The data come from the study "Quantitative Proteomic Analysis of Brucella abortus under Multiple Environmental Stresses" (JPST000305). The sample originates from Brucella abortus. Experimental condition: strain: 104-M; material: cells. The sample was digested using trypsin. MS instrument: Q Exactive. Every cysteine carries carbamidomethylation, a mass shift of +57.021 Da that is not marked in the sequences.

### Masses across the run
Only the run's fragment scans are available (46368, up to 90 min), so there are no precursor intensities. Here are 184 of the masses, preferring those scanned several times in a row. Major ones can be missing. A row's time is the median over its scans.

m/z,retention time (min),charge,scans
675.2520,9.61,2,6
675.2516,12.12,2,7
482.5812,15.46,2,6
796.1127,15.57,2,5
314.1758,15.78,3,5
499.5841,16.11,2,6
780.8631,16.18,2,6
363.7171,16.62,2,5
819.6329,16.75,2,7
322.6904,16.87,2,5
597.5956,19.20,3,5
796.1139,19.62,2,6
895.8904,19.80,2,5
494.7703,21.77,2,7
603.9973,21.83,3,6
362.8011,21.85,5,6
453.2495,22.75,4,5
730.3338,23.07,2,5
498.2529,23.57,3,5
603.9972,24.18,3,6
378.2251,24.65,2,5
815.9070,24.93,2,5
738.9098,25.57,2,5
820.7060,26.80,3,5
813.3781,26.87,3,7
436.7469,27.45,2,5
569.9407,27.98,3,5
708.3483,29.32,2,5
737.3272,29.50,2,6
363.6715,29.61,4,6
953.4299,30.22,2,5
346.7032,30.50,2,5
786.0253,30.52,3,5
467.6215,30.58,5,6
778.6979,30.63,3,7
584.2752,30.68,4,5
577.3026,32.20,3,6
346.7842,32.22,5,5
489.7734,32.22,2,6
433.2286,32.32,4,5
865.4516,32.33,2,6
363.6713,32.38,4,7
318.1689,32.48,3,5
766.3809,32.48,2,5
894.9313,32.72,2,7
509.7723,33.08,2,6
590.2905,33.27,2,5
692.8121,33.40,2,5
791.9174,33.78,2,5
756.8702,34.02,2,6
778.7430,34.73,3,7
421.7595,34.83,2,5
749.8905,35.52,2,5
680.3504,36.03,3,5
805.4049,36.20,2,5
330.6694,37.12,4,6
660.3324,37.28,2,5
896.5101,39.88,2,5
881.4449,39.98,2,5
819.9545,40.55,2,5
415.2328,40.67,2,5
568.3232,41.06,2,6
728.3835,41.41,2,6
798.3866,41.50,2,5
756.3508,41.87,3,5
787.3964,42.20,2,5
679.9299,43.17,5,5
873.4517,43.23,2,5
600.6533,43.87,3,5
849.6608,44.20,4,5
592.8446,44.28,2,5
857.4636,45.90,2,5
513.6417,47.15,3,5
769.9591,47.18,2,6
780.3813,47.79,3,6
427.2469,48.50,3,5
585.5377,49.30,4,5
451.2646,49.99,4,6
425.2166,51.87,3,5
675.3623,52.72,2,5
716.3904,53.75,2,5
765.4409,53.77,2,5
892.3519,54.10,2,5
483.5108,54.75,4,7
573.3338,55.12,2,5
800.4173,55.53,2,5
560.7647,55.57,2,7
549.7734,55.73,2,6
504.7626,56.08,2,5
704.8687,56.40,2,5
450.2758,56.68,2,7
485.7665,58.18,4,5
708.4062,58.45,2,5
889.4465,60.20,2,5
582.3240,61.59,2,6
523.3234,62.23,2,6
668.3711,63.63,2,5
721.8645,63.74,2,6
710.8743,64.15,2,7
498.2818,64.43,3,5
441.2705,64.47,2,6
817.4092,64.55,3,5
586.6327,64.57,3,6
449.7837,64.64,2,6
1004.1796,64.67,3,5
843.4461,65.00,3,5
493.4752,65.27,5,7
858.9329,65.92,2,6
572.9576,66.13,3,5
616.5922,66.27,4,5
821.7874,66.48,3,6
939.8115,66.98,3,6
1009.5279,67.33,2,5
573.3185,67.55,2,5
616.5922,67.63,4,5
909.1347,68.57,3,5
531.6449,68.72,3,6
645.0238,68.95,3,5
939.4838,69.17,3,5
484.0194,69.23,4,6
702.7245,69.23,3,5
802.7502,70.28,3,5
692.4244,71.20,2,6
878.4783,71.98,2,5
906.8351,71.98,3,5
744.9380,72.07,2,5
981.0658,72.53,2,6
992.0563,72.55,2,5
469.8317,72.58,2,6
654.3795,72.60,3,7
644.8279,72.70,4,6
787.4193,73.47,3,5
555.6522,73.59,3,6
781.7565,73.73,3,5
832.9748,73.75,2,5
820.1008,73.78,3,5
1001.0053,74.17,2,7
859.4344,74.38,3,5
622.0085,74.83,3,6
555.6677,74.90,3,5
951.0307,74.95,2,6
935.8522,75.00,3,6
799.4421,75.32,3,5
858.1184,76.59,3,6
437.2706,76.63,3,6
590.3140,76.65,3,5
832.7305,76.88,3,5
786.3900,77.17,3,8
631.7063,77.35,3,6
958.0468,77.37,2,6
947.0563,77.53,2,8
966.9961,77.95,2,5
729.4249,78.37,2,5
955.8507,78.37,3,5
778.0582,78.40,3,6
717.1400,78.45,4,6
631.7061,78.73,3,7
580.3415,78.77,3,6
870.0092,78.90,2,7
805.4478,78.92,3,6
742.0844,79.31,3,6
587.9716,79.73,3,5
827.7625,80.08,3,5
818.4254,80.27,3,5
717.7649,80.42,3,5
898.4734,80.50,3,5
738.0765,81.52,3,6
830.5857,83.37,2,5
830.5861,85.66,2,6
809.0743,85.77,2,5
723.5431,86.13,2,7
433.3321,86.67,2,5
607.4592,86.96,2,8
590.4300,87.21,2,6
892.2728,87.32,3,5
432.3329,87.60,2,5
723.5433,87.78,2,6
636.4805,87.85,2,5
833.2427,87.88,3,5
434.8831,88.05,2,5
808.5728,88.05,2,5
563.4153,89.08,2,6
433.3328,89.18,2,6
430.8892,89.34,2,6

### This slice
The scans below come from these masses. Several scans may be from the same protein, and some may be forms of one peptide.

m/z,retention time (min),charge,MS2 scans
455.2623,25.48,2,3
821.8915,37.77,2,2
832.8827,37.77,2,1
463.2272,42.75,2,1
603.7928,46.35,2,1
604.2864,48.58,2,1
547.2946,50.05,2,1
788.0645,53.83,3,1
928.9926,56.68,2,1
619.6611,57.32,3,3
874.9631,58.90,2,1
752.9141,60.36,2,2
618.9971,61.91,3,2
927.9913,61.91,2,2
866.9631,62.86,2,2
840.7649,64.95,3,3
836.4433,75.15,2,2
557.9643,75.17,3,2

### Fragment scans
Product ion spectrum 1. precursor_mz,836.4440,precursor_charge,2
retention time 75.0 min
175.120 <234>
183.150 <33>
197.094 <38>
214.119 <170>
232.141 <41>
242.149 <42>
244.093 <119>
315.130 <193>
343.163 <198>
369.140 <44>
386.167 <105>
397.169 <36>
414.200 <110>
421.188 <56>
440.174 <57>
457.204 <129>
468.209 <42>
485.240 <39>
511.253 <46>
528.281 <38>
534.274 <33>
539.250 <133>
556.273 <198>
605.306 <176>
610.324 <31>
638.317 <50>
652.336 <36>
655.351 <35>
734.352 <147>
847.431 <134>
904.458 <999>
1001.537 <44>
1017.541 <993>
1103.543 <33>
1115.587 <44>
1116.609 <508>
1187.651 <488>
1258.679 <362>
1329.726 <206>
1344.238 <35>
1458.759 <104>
Suggested sequence: VNEAAAVLGLEALMDR (0.98)
From: Sugar ABC transporter, ATP-binding protein (BruAb1_0233, Q57FE4)
Peak assignments: 175.120 y1, 421.188 y3, 534.274 y4, 605.306 y5, 734.352 y6, 847.431 y7, 904.458 y8, 1017.541 y9, 1116.609 y10, 1187.651 y11, 1258.679 y12, 1329.726 y13, 1458.759 y14, 214.119 b2, 343.163 b3, 414.200 b4, 485.240 b5, 556.273 b6, 655.351 b7, 197.094 b2-NH3, 397.169 b4-NH3, 468.209 b5-NH3, 539.250 b6-NH3, 638.317 b7-NH3, 528.281 a6, 242.149 int(AAV), 244.093 int(NE), 315.130 int(NEA), 386.167 int(NEAA)

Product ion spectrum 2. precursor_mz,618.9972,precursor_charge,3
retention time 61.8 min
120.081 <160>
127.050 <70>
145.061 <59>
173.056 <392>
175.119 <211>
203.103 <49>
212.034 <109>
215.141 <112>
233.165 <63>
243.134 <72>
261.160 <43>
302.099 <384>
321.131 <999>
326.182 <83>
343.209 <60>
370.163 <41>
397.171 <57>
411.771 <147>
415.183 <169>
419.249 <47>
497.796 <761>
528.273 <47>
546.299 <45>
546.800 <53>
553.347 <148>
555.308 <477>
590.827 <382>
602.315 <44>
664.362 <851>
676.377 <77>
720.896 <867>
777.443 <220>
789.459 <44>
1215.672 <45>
Suggested sequence: GDELLFAN[+0.9840]GDRLPLPAR (0.99)
From: Sugar ABC transporter, ATP-binding protein (BruAb1_0233, Q57FE4)
Peak assignments: 175.119 y1, 343.209 y3, 553.347 y5, 411.771 y7²⁺, 497.796 y9²⁺, 555.308 y10²⁺, 590.827 y11²⁺, 664.362 y12²⁺, 720.896 y13²⁺, 777.443 y14²⁺, 173.056 b2, 302.099 b3, 415.183 b4, 528.273 b5, 326.182 y3-NH3, 546.299 y10-H2O²⁺, 546.800 y10-NH3²⁺, 397.171 b4-H2O, 145.061 a2, 215.141 int(EL-CO), 233.165 int(LF-CO), 243.134 int(EL), 261.160 int(LF), 120.081 imm. F

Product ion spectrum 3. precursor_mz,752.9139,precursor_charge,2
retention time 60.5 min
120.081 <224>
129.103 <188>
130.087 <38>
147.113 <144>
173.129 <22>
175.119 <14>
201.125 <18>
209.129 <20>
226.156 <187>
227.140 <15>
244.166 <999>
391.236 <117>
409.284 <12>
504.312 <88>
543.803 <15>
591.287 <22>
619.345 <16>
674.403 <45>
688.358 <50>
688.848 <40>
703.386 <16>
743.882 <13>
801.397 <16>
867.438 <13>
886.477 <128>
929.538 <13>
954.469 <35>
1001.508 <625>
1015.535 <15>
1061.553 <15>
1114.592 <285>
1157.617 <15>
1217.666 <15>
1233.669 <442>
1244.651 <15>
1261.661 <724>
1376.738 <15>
Suggested sequence: VTFGLRPDDIFPK (0.99)
From: Sugar ABC transporter, ATP-binding protein (BruAb1_0233, Q57FE4)
Peak assignments: 147.113 y1, 244.166 y2, 391.236 y3, 504.312 y4, 619.345 y5, 1157.617 y10, 703.386 y12²⁺, 201.125 b2, 674.403 b6, 886.477 b8, 1001.508 b9, 1114.592 b10, 1261.661 b11, 129.103 y1-H2O, 130.087 y1-NH3, 226.156 y2-H2O, 227.140 y2-NH3, 1244.651 b11-NH3, 173.129 a2, 1233.669 a11, 120.081 imm. F

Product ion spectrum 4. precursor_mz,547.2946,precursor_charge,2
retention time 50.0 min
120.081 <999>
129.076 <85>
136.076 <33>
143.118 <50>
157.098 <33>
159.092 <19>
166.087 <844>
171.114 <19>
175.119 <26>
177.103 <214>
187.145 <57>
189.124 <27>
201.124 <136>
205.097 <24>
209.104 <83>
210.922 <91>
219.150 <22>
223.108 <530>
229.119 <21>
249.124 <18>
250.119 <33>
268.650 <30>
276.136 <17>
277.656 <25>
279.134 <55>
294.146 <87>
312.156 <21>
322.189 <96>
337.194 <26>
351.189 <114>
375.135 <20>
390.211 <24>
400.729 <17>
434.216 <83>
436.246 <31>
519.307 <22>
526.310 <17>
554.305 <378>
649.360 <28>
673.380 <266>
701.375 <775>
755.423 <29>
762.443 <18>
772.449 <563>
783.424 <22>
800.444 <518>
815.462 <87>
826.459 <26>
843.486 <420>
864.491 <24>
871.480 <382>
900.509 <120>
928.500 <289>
Suggested sequence: RPATQFVAGF (0.98)
From: Sugar ABC transporter, ATP-binding protein (BruAb1_0233, Q57FE4)
Peak assignments: 166.087 y1, 223.108 y2, 294.146 y3, 554.305 b5, 277.656 b5²⁺, 701.375 b6, 351.189 b6²⁺, 800.444 b7, 400.729 b7²⁺, 871.480 b8, 436.246 b8²⁺, 928.500 b9, 205.097 y2-H2O, 276.136 y3-H2O, 268.650 b5-H2O²⁺, 783.424 b7-NH3, 526.310 a5, 673.380 a6, 772.449 a7, 843.486 a8, 900.509 a9, 143.118 int(VA-CO), 171.114 int(VA), 120.081 imm. F

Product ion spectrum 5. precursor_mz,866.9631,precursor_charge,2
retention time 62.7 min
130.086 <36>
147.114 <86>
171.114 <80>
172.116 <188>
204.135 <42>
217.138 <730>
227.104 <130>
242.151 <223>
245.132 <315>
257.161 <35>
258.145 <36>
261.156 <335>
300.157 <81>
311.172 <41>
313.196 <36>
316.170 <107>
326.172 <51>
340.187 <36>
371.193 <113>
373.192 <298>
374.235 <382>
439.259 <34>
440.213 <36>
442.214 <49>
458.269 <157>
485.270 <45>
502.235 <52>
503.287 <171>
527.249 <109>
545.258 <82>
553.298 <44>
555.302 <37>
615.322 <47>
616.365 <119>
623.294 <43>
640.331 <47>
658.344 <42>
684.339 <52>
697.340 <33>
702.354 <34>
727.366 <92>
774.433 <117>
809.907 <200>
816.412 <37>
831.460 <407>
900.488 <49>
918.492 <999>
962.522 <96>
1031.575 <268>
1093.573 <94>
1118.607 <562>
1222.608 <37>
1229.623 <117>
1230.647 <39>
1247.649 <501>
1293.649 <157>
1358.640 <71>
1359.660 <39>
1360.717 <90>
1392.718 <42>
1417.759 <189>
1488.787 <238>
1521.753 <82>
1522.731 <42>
Suggested sequence: MIAGLESISGGTLEIGGK (0.99)
From: Sugar ABC transporter, ATP-binding protein (BruAb1_0233, Q57FE4)
Peak assignments: 147.114 y1, 204.135 y2, 261.156 y3, 374.235 y4, 503.287 y5, 616.365 y6, 774.433 y8, 831.460 y9, 918.492 y10, 1031.575 y11, 1118.607 y12, 1247.649 y13, 1360.717 y14, 1417.759 y15, 1488.787 y16, 245.132 b2, 316.170 b3, 373.192 b4, 615.322 b6, 702.354 b7, 1230.647 b13, 1359.660 b14, 130.086 y1-NH3, 485.270 y5-H2O, 900.488 y10-H2O, 1229.623 y13-H2O, 684.339 b7-H2O, 217.138 a2, 171.114 int(GL), 242.151 int(IAG), 258.145 int(ISG), 300.157 int(GLE), 371.193 int(AGLE)

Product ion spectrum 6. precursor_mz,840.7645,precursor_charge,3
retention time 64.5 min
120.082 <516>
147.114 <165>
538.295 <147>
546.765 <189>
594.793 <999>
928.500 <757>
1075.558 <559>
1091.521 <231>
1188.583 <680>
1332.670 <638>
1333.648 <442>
Suggested sequence: RPATQFVAGFIGSPPMNMAEATVK (0.60)
From: Sugar ABC transporter, ATP-binding protein (BruAb1_0233, Q57FE4), if the peptide is right
Peak assignments: 147.114 y1, 1091.521 y10, 1188.583 y11, 594.793 y11²⁺, 928.500 b9, 1075.558 b10, 538.295 b10²⁺, 120.082 imm. F

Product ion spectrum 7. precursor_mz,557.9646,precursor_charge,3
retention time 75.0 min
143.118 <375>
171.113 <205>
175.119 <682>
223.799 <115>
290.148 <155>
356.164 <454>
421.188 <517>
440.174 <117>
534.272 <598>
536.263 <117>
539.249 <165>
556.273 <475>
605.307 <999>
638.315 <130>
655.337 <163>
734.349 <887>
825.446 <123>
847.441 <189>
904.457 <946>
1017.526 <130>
The same neutral mass as scan 1, in a different charge state and at about the same time. The peaks in common include scan 1's b7, y1, y3, y4, y5, y6, y7 and y8.
Suggested sequence: VNEAAAVLGLEALMDR (0.99)
From: Sugar ABC transporter, ATP-binding protein (BruAb1_0233, Q57FE4)
Peak assignments: 175.119 y1, 290.148 y2, 421.188 y3, 534.272 y4, 605.307 y5, 734.349 y6, 847.441 y7, 904.457 y8, 556.273 b6, 655.337 b7, 825.446 b9, 539.249 b6-NH3, 638.315 b7-NH3, 143.118 int(AV-CO), 171.113 int(AV)

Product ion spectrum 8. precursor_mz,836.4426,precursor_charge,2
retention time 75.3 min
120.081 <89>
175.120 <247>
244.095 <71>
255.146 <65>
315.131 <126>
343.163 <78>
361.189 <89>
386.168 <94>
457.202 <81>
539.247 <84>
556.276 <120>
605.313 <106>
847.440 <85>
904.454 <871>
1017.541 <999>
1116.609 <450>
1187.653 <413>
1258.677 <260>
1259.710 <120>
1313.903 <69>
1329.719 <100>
Same neutral mass as scan 7, at another charge and at about the same time. The peaks in common include scan 7's b6, y1, y5, y7 and y8.
Suggested sequence: VNEAAAVLGLEALMDR (0.99)
From: Sugar ABC transporter, ATP-binding protein (BruAb1_0233, Q57FE4)
Peak assignments: 175.120 y1, 605.313 y5, 847.440 y7, 904.454 y8, 1017.541 y9, 1116.609 y10, 1187.653 y11, 1258.677 y12, 1329.719 y13, 343.163 b3, 556.276 b6, 539.247 b6-NH3, 244.095 int(NE), 315.131 int(NEA), 386.168 int(NEAA)

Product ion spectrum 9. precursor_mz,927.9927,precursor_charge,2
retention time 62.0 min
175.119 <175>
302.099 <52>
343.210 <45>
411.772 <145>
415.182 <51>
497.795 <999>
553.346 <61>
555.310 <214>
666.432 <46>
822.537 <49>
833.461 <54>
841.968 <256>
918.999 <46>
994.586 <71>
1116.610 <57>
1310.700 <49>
Same neutral mass as scan 2, at another charge and at about the same time. The peaks in common include scan 2's b3, b4, y1, y3, y5, y9²⁺ and y10²⁺.
Suggested sequence: GDELLFAN[+0.9840]GDRLPLPAR (0.90)
From: Sugar ABC transporter, ATP-binding protein (BruAb1_0233, Q57FE4)
Peak assignments: 175.119 y1, 343.210 y3, 553.346 y5, 666.432 y6, 822.537 y7, 994.586 y9, 497.795 y9²⁺, 555.310 y10²⁺, 841.968 y15²⁺, 302.099 b3, 415.182 b4, 1310.700 y12-NH3, 833.461 y15-NH3²⁺

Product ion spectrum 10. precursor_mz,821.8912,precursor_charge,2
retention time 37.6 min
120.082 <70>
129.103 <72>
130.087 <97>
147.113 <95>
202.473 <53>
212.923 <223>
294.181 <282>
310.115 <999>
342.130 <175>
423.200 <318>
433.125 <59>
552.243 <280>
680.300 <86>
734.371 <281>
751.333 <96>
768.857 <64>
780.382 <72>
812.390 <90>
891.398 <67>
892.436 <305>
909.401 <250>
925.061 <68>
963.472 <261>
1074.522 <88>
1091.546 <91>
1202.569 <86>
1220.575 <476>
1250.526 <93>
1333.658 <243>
Suggested sequence: DGHIEQAGTPDEVFK (0.99)
From: Sugar ABC transporter, ATP-binding protein (BruAb1_0233, Q57FE4)
Peak assignments: 147.113 y1, 294.181 y2, 734.371 y6, 892.436 y8, 963.472 y9, 1091.546 y10, 1220.575 y11, 1333.658 y12, 310.115 b3, 423.200 b4, 552.243 b5, 680.300 b6, 751.333 b7, 909.401 b9, 1250.526 b12, 129.103 y1-H2O, 130.087 y1-NH3, 1074.522 y10-NH3, 1202.569 y11-H2O, 891.398 b9-H2O, 342.130 int(PDE), 120.082 imm. F

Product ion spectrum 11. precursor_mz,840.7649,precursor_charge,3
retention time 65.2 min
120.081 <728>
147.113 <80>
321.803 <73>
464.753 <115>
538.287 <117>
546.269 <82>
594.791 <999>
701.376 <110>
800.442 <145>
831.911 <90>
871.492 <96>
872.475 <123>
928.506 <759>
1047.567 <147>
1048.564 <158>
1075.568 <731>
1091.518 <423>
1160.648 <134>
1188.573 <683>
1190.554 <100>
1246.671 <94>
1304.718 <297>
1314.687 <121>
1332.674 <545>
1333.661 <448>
Compared with scan 4, the neutral mass is about 1426.70 Da heavier. The peaks in common include that scan's b6, b7 and b9.
Suggested sequence: RPATQFVAGFIGSPPMNMAEATVK (0.90)
From: Sugar ABC transporter, ATP-binding protein (BruAb1_0233, Q57FE4)
Peak assignments: 147.113 y1, 1091.518 y10, 546.269 y10²⁺, 1188.573 y11, 594.791 y11²⁺, 701.376 b6, 800.442 b7, 928.506 b9, 464.753 b9²⁺, 1075.568 b10, 538.287 b10²⁺, 1314.687 b13-H2O, 1047.567 a10, 120.081 imm. F, 1048.564 a10+i

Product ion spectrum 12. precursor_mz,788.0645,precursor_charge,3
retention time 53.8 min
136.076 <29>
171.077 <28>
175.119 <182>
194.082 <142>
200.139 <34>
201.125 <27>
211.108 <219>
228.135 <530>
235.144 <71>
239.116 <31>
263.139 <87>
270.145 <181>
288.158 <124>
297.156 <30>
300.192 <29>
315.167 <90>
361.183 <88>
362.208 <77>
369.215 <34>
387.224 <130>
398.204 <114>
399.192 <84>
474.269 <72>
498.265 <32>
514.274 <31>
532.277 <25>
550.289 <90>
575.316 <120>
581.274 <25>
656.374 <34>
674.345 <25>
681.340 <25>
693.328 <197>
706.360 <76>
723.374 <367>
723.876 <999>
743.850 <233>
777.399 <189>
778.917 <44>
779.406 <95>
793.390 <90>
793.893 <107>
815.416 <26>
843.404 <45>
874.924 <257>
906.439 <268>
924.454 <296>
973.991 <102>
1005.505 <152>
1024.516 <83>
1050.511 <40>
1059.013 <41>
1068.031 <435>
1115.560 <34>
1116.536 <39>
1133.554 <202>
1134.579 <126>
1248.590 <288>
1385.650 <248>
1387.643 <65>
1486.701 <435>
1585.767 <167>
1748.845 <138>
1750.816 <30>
Suggested sequence: VQSTVVYVTHDQVEAMTLADR (0.99)
From: Sugar ABC transporter, ATP-binding protein (BruAb1_0233, Q57FE4)
Peak assignments: 175.119 y1, 361.183 y3, 474.269 y4, 575.316 y5, 288.158 y5²⁺, 706.360 y6, 906.439 y8, 1005.505 y9, 1133.554 y10, 1248.590 y11, 1385.650 y12, 693.328 y12²⁺, 1486.701 y13, 743.850 y13²⁺, 1748.845 y15, 874.924 y15²⁺, 924.454 y16²⁺, 973.991 y17²⁺, 1024.516 y18²⁺, 1068.031 y19²⁺, 228.135 b2, 315.167 b3, 1585.767 b14, 793.390 b14²⁺, 1115.560 y10-H2O, 1116.536 y10-NH3, 1059.013 y19-H2O²⁺, 211.108 b2-NH3, 297.156 b3-H2O, 398.204 b4-H2O, 399.192 b4-NH3, 498.265 b5-NH3, 200.139 a2, 201.125 int(TV), 235.144 int(VY-CO), 239.116 int(TH), 263.139 int(VY), 300.192 int(TVV), 362.208 int(VVY), 387.224 int(STVV), 136.076 imm. Y, 793.893 b14²⁺+i

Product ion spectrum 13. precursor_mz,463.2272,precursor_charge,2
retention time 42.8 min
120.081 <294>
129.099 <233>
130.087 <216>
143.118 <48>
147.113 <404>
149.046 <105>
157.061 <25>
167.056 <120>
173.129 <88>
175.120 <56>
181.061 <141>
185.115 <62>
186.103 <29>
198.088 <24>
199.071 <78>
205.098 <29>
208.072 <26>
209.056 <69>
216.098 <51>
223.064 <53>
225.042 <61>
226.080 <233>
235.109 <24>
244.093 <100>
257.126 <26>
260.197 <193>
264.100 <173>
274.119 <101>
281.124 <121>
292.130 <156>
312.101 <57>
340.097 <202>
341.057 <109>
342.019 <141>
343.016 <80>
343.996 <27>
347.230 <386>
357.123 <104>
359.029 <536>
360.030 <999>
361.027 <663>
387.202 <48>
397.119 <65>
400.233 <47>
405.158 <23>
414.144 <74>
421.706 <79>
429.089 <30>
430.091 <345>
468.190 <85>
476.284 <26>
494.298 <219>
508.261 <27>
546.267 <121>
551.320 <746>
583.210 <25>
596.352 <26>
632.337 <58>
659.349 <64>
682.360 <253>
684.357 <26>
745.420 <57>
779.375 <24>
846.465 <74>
Suggested sequence: ENMGFSLK (0.99)
From: Sugar ABC transporter, ATP-binding protein (BruAb1_0233, Q57FE4)
Peak assignments: 147.113 y1, 260.197 y2, 347.230 y3, 494.298 y4, 551.320 y5, 682.360 y6, 244.093 b2, 130.087 y1-NH3, 476.284 y4-H2O, 779.375 y7-NH3, 226.080 b2-H2O, 357.123 b3-H2O, 414.144 b4-H2O, 216.098 a2, 274.119 int(GFS-H2O), 292.130 int(GFS), 120.081 imm. F

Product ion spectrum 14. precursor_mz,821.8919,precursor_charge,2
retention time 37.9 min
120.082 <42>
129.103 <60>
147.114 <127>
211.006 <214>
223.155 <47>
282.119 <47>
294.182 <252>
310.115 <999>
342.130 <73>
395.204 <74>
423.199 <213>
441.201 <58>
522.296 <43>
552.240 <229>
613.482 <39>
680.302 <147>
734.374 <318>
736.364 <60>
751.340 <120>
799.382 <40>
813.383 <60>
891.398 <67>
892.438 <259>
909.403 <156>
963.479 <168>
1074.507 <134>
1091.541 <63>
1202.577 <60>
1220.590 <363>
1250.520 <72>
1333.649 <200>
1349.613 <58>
Same precursor as scan 10 and at about the same time. The peaks in common include scan 10's y1, y2, y6, y8, y9, y10, y11 and y12.
Suggested sequence: DGHIEQAGTPDEVFK (0.99)
From: Sugar ABC transporter, ATP-binding protein (BruAb1_0233, Q57FE4)
Peak assignments: 147.114 y1, 294.182 y2, 522.296 y4, 734.374 y6, 892.438 y8, 963.479 y9, 1091.541 y10, 1220.590 y11, 1333.649 y12, 310.115 b3, 423.199 b4, 552.240 b5, 680.302 b6, 751.340 b7, 909.403 b9, 1250.520 b12, 1349.613 b13, 129.103 y1-H2O, 1074.507 y10-NH3, 1202.577 y11-H2O, 891.398 b9-H2O, 282.119 a3, 395.204 a4, 813.383 precursor-NH3²⁺, 342.130 int(PDE), 441.201 int(PDEV), 120.082 imm. F

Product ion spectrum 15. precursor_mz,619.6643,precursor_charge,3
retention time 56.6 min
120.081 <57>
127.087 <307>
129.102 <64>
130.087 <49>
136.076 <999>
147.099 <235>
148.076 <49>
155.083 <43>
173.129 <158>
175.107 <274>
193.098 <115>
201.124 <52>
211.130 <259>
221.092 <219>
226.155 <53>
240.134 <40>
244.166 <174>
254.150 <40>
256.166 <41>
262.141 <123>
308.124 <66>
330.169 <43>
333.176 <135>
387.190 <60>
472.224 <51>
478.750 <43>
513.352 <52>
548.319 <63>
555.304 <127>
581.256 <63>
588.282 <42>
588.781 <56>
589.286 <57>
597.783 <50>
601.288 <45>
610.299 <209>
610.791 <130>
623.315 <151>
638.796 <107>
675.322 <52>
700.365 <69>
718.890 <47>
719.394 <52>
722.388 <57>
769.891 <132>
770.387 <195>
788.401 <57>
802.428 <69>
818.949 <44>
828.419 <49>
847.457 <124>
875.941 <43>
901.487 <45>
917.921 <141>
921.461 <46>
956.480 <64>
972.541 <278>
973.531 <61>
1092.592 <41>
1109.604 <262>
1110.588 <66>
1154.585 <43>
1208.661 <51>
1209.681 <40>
Suggested sequence: YGSIEVVHGINLEIADK (0.99)
From: Sugar ABC transporter, ATP-binding protein (BruAb1_0233, Q57FE4)
Peak assignments: 262.141 y2, 333.176 y3, 802.428 y7, 972.541 y9, 1109.604 y10, 555.304 y10²⁺, 1208.661 y11, 718.890 y13²⁺, 818.949 y15²⁺, 847.457 y16²⁺, 221.092 b2, 308.124 b3, 129.102 y1-H2O, 130.087 y1-NH3, 193.098 a2, 387.190 int(GSIE), 136.076 imm. Y, 719.394 y13²⁺+i

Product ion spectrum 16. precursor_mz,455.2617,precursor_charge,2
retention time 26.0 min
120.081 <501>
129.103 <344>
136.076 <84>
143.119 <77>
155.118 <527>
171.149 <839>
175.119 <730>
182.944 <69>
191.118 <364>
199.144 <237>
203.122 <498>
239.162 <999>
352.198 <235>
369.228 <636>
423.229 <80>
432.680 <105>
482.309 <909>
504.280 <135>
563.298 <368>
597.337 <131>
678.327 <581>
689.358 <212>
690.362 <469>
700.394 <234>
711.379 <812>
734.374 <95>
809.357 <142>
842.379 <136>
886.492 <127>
Suggested sequence: VVNDLPPR (0.99)
From: Sugar ABC transporter, ATP-binding protein (BruAb1_0233, Q57FE4)
Peak assignments: 175.119 y1, 369.228 y3, 482.309 y4, 597.337 y5, 711.379 y6, 199.144 b2, 352.198 y3-NH3, 171.149 a2

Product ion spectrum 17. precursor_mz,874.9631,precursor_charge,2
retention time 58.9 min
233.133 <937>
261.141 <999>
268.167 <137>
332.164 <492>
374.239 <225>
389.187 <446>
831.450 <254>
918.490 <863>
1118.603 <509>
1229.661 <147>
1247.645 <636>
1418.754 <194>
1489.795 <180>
Relative to scan 5, the neutral mass is about 16.00 Da heavier. Recurring here: that scan's y4, y9, y10, y12 and y13. Shifted by that mass: that scan's b3 to 332.164, b4 to 389.187.
Suggested sequence: M[+15.9949]IAGLESISGGTLEIGGK (0.90)
From: Sugar ABC transporter, ATP-binding protein (BruAb1_0233, Q57FE4)
Peak assignments: 374.239 y4, 831.450 y9, 918.490 y10, 1118.603 y12, 1247.645 y13, 332.164 b3, 389.187 b4, 268.167 b3-CH4SO, 233.133 a2

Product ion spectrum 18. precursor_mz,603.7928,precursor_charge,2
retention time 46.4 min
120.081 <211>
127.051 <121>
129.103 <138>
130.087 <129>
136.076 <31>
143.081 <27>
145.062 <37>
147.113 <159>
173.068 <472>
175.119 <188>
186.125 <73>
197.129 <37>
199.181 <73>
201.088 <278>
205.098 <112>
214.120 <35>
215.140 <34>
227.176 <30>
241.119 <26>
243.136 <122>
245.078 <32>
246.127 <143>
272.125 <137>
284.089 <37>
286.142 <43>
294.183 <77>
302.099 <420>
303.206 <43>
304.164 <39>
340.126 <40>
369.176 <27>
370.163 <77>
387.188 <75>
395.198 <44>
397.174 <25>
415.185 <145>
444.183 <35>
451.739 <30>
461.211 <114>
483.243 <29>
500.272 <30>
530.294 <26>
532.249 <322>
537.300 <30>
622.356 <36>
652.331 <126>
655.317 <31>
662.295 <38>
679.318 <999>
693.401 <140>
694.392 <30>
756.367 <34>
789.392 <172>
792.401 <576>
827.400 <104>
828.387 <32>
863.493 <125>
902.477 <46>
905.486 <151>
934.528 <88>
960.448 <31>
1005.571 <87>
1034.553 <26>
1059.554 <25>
Compared with scan 2, the neutral mass is about 648.40 Da lighter. Recurring here: scan 2's b3, b4 and y1.
Suggested sequence: GDELLFANGDR (0.99)
From: Sugar ABC transporter, ATP-binding protein (BruAb1_0233, Q57FE4)
Peak assignments: 175.119 y1, 461.211 y4, 532.249 y5, 679.318 y6, 792.401 y7, 905.486 y8, 302.099 b3, 415.185 b4, 444.183 y4-NH3, 662.295 y6-NH3, 284.089 b3-H2O, 397.174 b4-H2O, 145.062 a2, 387.188 a4, 199.181 int(LL-CO), 215.140 int(EL-CO), 227.176 int(LL), 243.136 int(EL), 245.078 int(DE), 120.081 imm. F
Looks chimeric with: AEAAGIATQVFK (2+, m/z 603.33): 147.113 y1, 201.088 b2, 272.125 b3, 294.183 y2, 622.356 y5, 1005.571 y10, 1059.554 b11

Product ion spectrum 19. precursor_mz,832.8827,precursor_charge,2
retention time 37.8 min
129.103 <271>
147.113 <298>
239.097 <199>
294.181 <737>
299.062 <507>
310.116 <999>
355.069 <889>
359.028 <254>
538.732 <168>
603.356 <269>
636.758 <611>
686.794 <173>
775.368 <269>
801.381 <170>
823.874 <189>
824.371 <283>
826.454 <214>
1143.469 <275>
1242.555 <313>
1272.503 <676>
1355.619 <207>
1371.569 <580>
Compared with scan 14, this peptide measures about 21.98 Da heavier. Shared peaks include that scan's b3, y1 and y2. Moved by the same mass: scan 14's b12 to 1272.503, b13 to 1371.569, y11 to 1242.555, y12 to 1355.619.
Suggested sequence: DGHIEQAGTPDEVFK with a sodium ion in place of a proton (+21.982 Da); the site is not settled (0.90)
From: Sugar ABC transporter, ATP-binding protein (BruAb1_0233, Q57FE4)
Peak assignments: 147.113 y1, 294.181 y2, 1242.555 y11, 1355.619 y12, 775.368 y14²⁺, 310.116 b3, 1143.469 b11, 1272.503 b12, 636.758 b12²⁺, 1371.569 b13, 129.103 y1-H2O, 823.874 precursor-H2O²⁺, 824.371 precursor-NH3²⁺

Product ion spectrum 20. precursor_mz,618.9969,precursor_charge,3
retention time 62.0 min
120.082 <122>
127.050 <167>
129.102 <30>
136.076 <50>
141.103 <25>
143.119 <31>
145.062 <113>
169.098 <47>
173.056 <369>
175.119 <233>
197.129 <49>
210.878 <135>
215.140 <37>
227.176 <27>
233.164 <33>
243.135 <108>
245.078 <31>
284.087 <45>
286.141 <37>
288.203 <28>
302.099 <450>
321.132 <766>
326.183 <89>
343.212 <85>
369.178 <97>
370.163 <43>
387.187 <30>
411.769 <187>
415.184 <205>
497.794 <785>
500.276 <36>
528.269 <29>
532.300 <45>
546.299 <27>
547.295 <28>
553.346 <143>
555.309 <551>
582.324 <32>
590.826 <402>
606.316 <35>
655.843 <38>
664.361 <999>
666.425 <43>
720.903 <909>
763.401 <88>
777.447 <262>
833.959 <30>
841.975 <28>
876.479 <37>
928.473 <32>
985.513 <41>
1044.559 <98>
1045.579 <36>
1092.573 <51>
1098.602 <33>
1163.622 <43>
The same precursor as scan 2 and at about the same time. Recurring here: scan 2's y5, y7²⁺, y9²⁺, y10²⁺, y11²⁺, y12²⁺, y13²⁺ and y14²⁺.
Suggested sequence: GDELLFAN[+0.9840]GDRLPLPAR (0.99)
From: Sugar ABC transporter, ATP-binding protein (BruAb1_0233, Q57FE4)
Peak assignments: 175.119 y1, 343.212 y3, 553.346 y5, 666.425 y6, 411.769 y7²⁺, 497.794 y9²⁺, 555.309 y10²⁺, 590.826 y11²⁺, 664.361 y12²⁺, 720.903 y13²⁺, 777.447 y14²⁺, 841.975 y15²⁺, 173.056 b2, 302.099 b3, 415.184 b4, 528.269 b5, 326.183 y3-NH3, 1092.573 y10-NH3, 546.299 y10-H2O²⁺, 1163.622 y11-NH3, 655.843 y12-NH3²⁺, 284.087 b3-H2O, 145.062 a2, 387.187 a4, 500.276 a5, 141.103 int(PA-CO), 169.098 int(PA), 215.140 int(EL-CO), 227.176 int(LL), 243.135 int(EL), 245.078 int(DE), 120.082 imm. F

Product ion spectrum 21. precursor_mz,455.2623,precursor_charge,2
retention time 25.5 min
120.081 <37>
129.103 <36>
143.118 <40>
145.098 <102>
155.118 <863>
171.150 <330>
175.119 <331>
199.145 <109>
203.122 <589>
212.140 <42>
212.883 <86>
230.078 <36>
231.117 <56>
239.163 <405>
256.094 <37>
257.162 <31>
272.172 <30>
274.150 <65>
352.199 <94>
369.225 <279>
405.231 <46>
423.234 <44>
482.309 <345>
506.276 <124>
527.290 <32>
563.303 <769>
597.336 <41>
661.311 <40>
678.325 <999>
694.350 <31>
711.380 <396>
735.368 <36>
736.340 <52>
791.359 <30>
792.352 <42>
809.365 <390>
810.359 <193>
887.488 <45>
Same precursor as scan 16. Recurring here: that scan's b2, y1, y3, y4, y5 and y6.
Suggested sequence: VVNDLPPR (0.99)
From: Sugar ABC transporter, ATP-binding protein (BruAb1_0233, Q57FE4)
Peak assignments: 175.119 y1, 272.172 y2, 369.225 y3, 482.309 y4, 597.336 y5, 711.380 y6, 199.145 b2, 352.199 y3-NH3, 694.350 y6-NH3, 171.150 a2
Looks chimeric with: VMDGTMVR (2+, m/z 454.72): 231.117 b2, 405.231 y3, 506.276 y4, 678.325 y6, 809.365 y7

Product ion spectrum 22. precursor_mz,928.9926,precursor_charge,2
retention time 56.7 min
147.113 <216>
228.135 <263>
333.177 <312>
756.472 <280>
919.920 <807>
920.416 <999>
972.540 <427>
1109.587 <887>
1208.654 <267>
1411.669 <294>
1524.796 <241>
Same neutral mass as scan 15, in a different charge state and at about the same time. Shared peaks include that scan's y3, y9, y10 and y11.
Suggested sequence: YGSIEVVHGINLEIADK (0.90)
From: Sugar ABC transporter, ATP-binding protein (BruAb1_0233, Q57FE4)
Peak assignments: 147.113 y1, 333.177 y3, 972.540 y9, 1109.587 y10, 1208.654 y11, 1524.796 b14, 228.135 int(IN)

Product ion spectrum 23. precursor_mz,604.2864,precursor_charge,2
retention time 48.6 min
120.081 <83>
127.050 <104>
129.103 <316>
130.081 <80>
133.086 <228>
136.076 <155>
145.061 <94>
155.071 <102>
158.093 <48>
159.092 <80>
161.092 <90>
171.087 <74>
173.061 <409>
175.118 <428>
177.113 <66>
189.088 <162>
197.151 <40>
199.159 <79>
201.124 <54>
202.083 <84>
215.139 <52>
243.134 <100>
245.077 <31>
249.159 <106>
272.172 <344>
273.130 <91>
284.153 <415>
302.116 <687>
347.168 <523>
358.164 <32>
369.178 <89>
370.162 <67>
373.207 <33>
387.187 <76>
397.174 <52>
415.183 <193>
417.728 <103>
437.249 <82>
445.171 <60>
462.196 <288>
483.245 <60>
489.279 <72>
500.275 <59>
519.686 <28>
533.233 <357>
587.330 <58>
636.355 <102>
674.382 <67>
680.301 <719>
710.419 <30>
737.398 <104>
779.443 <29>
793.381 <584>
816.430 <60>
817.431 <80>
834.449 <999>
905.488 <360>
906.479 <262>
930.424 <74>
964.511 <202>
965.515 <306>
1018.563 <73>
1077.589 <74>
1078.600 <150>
Compared with scan 18, the neutral mass is about 0.99 Da heavier. The peaks in common include that scan's b4 and y1. Shifted by that mass: that scan's y4 to 462.196, y5 to 533.233, y6 to 680.301, y7 to 793.381, y8 to 906.479.
Suggested sequence: GDELLFAN[+0.9840]GDR (0.99)
From: Sugar ABC transporter, ATP-binding protein (BruAb1_0233, Q57FE4)
Peak assignments: 175.118 y1, 347.168 y3, 462.196 y4, 533.233 y5, 680.301 y6, 793.381 y7, 906.479 y8, 415.183 b4, 158.093 y1-NH3, 445.171 y4-NH3, 397.174 b4-H2O, 145.061 a2, 387.187 a4, 358.164 int(DEL), 120.081 imm. F

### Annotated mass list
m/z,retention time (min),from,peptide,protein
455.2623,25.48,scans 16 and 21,VVNDLPPR,"Sugar ABC transporter, ATP-binding protein (Q57FE4)"
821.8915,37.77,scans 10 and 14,DGHIEQAGTPDEVFK,"Sugar ABC transporter, ATP-binding protein (Q57FE4)"
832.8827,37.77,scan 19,DGHIEQAGTPDEVFK + a sodium ion in place of a proton (+21.982 Da) (site open),"Sugar ABC transporter, ATP-binding protein (Q57FE4)"
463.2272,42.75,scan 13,ENMGFSLK,"Sugar ABC transporter, ATP-binding protein (Q57FE4)"
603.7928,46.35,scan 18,GDELLFANGDR,"Sugar ABC transporter, ATP-binding protein (Q57FE4)"
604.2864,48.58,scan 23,GDELLFAN[+0.9840]GDR,"Sugar ABC transporter, ATP-binding protein (Q57FE4)"
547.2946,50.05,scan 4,RPATQFVAGF,"Sugar ABC transporter, ATP-binding protein (Q57FE4)"
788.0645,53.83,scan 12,VQSTVVYVTHDQVEAMTLADR,"Sugar ABC transporter, ATP-binding protein (Q57FE4)"
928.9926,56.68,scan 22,YGSIEVVHGINLEIADK,"Sugar ABC transporter, ATP-binding protein (Q57FE4)"
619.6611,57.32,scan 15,YGSIEVVHGINLEIADK,"Sugar ABC transporter, ATP-binding protein (Q57FE4)"
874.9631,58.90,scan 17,M[+15.9949]IAGLESISGGTLEIGGK,"Sugar ABC transporter, ATP-binding protein (Q57FE4)"
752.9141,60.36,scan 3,VTFGLRPDDIFPK,"Sugar ABC transporter, ATP-binding protein (Q57FE4)"
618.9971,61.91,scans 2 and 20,GDELLFAN[+0.9840]GDRLPLPAR,"Sugar ABC transporter, ATP-binding protein (Q57FE4)"
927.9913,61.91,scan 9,GDELLFAN[+0.9840]GDRLPLPAR,"Sugar ABC transporter, ATP-binding protein (Q57FE4)"
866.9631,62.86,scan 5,MIAGLESISGGTLEIGGK,"Sugar ABC transporter, ATP-binding protein (Q57FE4)"
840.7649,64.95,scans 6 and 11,RPATQFVAGFIGSPPMNMAEATVK,"Sugar ABC transporter, ATP-binding protein (Q57FE4)"
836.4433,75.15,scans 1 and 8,VNEAAAVLGLEALMDR,"Sugar ABC transporter, ATP-binding protein (Q57FE4)"
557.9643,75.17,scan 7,VNEAAAVLGLEALMDR,"Sugar ABC transporter, ATP-binding protein (Q57FE4)"

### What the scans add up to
- Scans 1, 2, 3, 4, 5, 7, 8, 9, 10, 11, 12, 13, 14, 15, 16, 17, 18, 19, 20, 21, 22 and 23: 12 peptides of Sugar ABC transporter, ATP-binding protein (BruAb1_0233, Q57FE4). These scans cover residues 13-29, 48-73, 94-101, 114-129, 183-203, 209-264 and 275-287 of its 363 residues. Scan 6 may belong here too.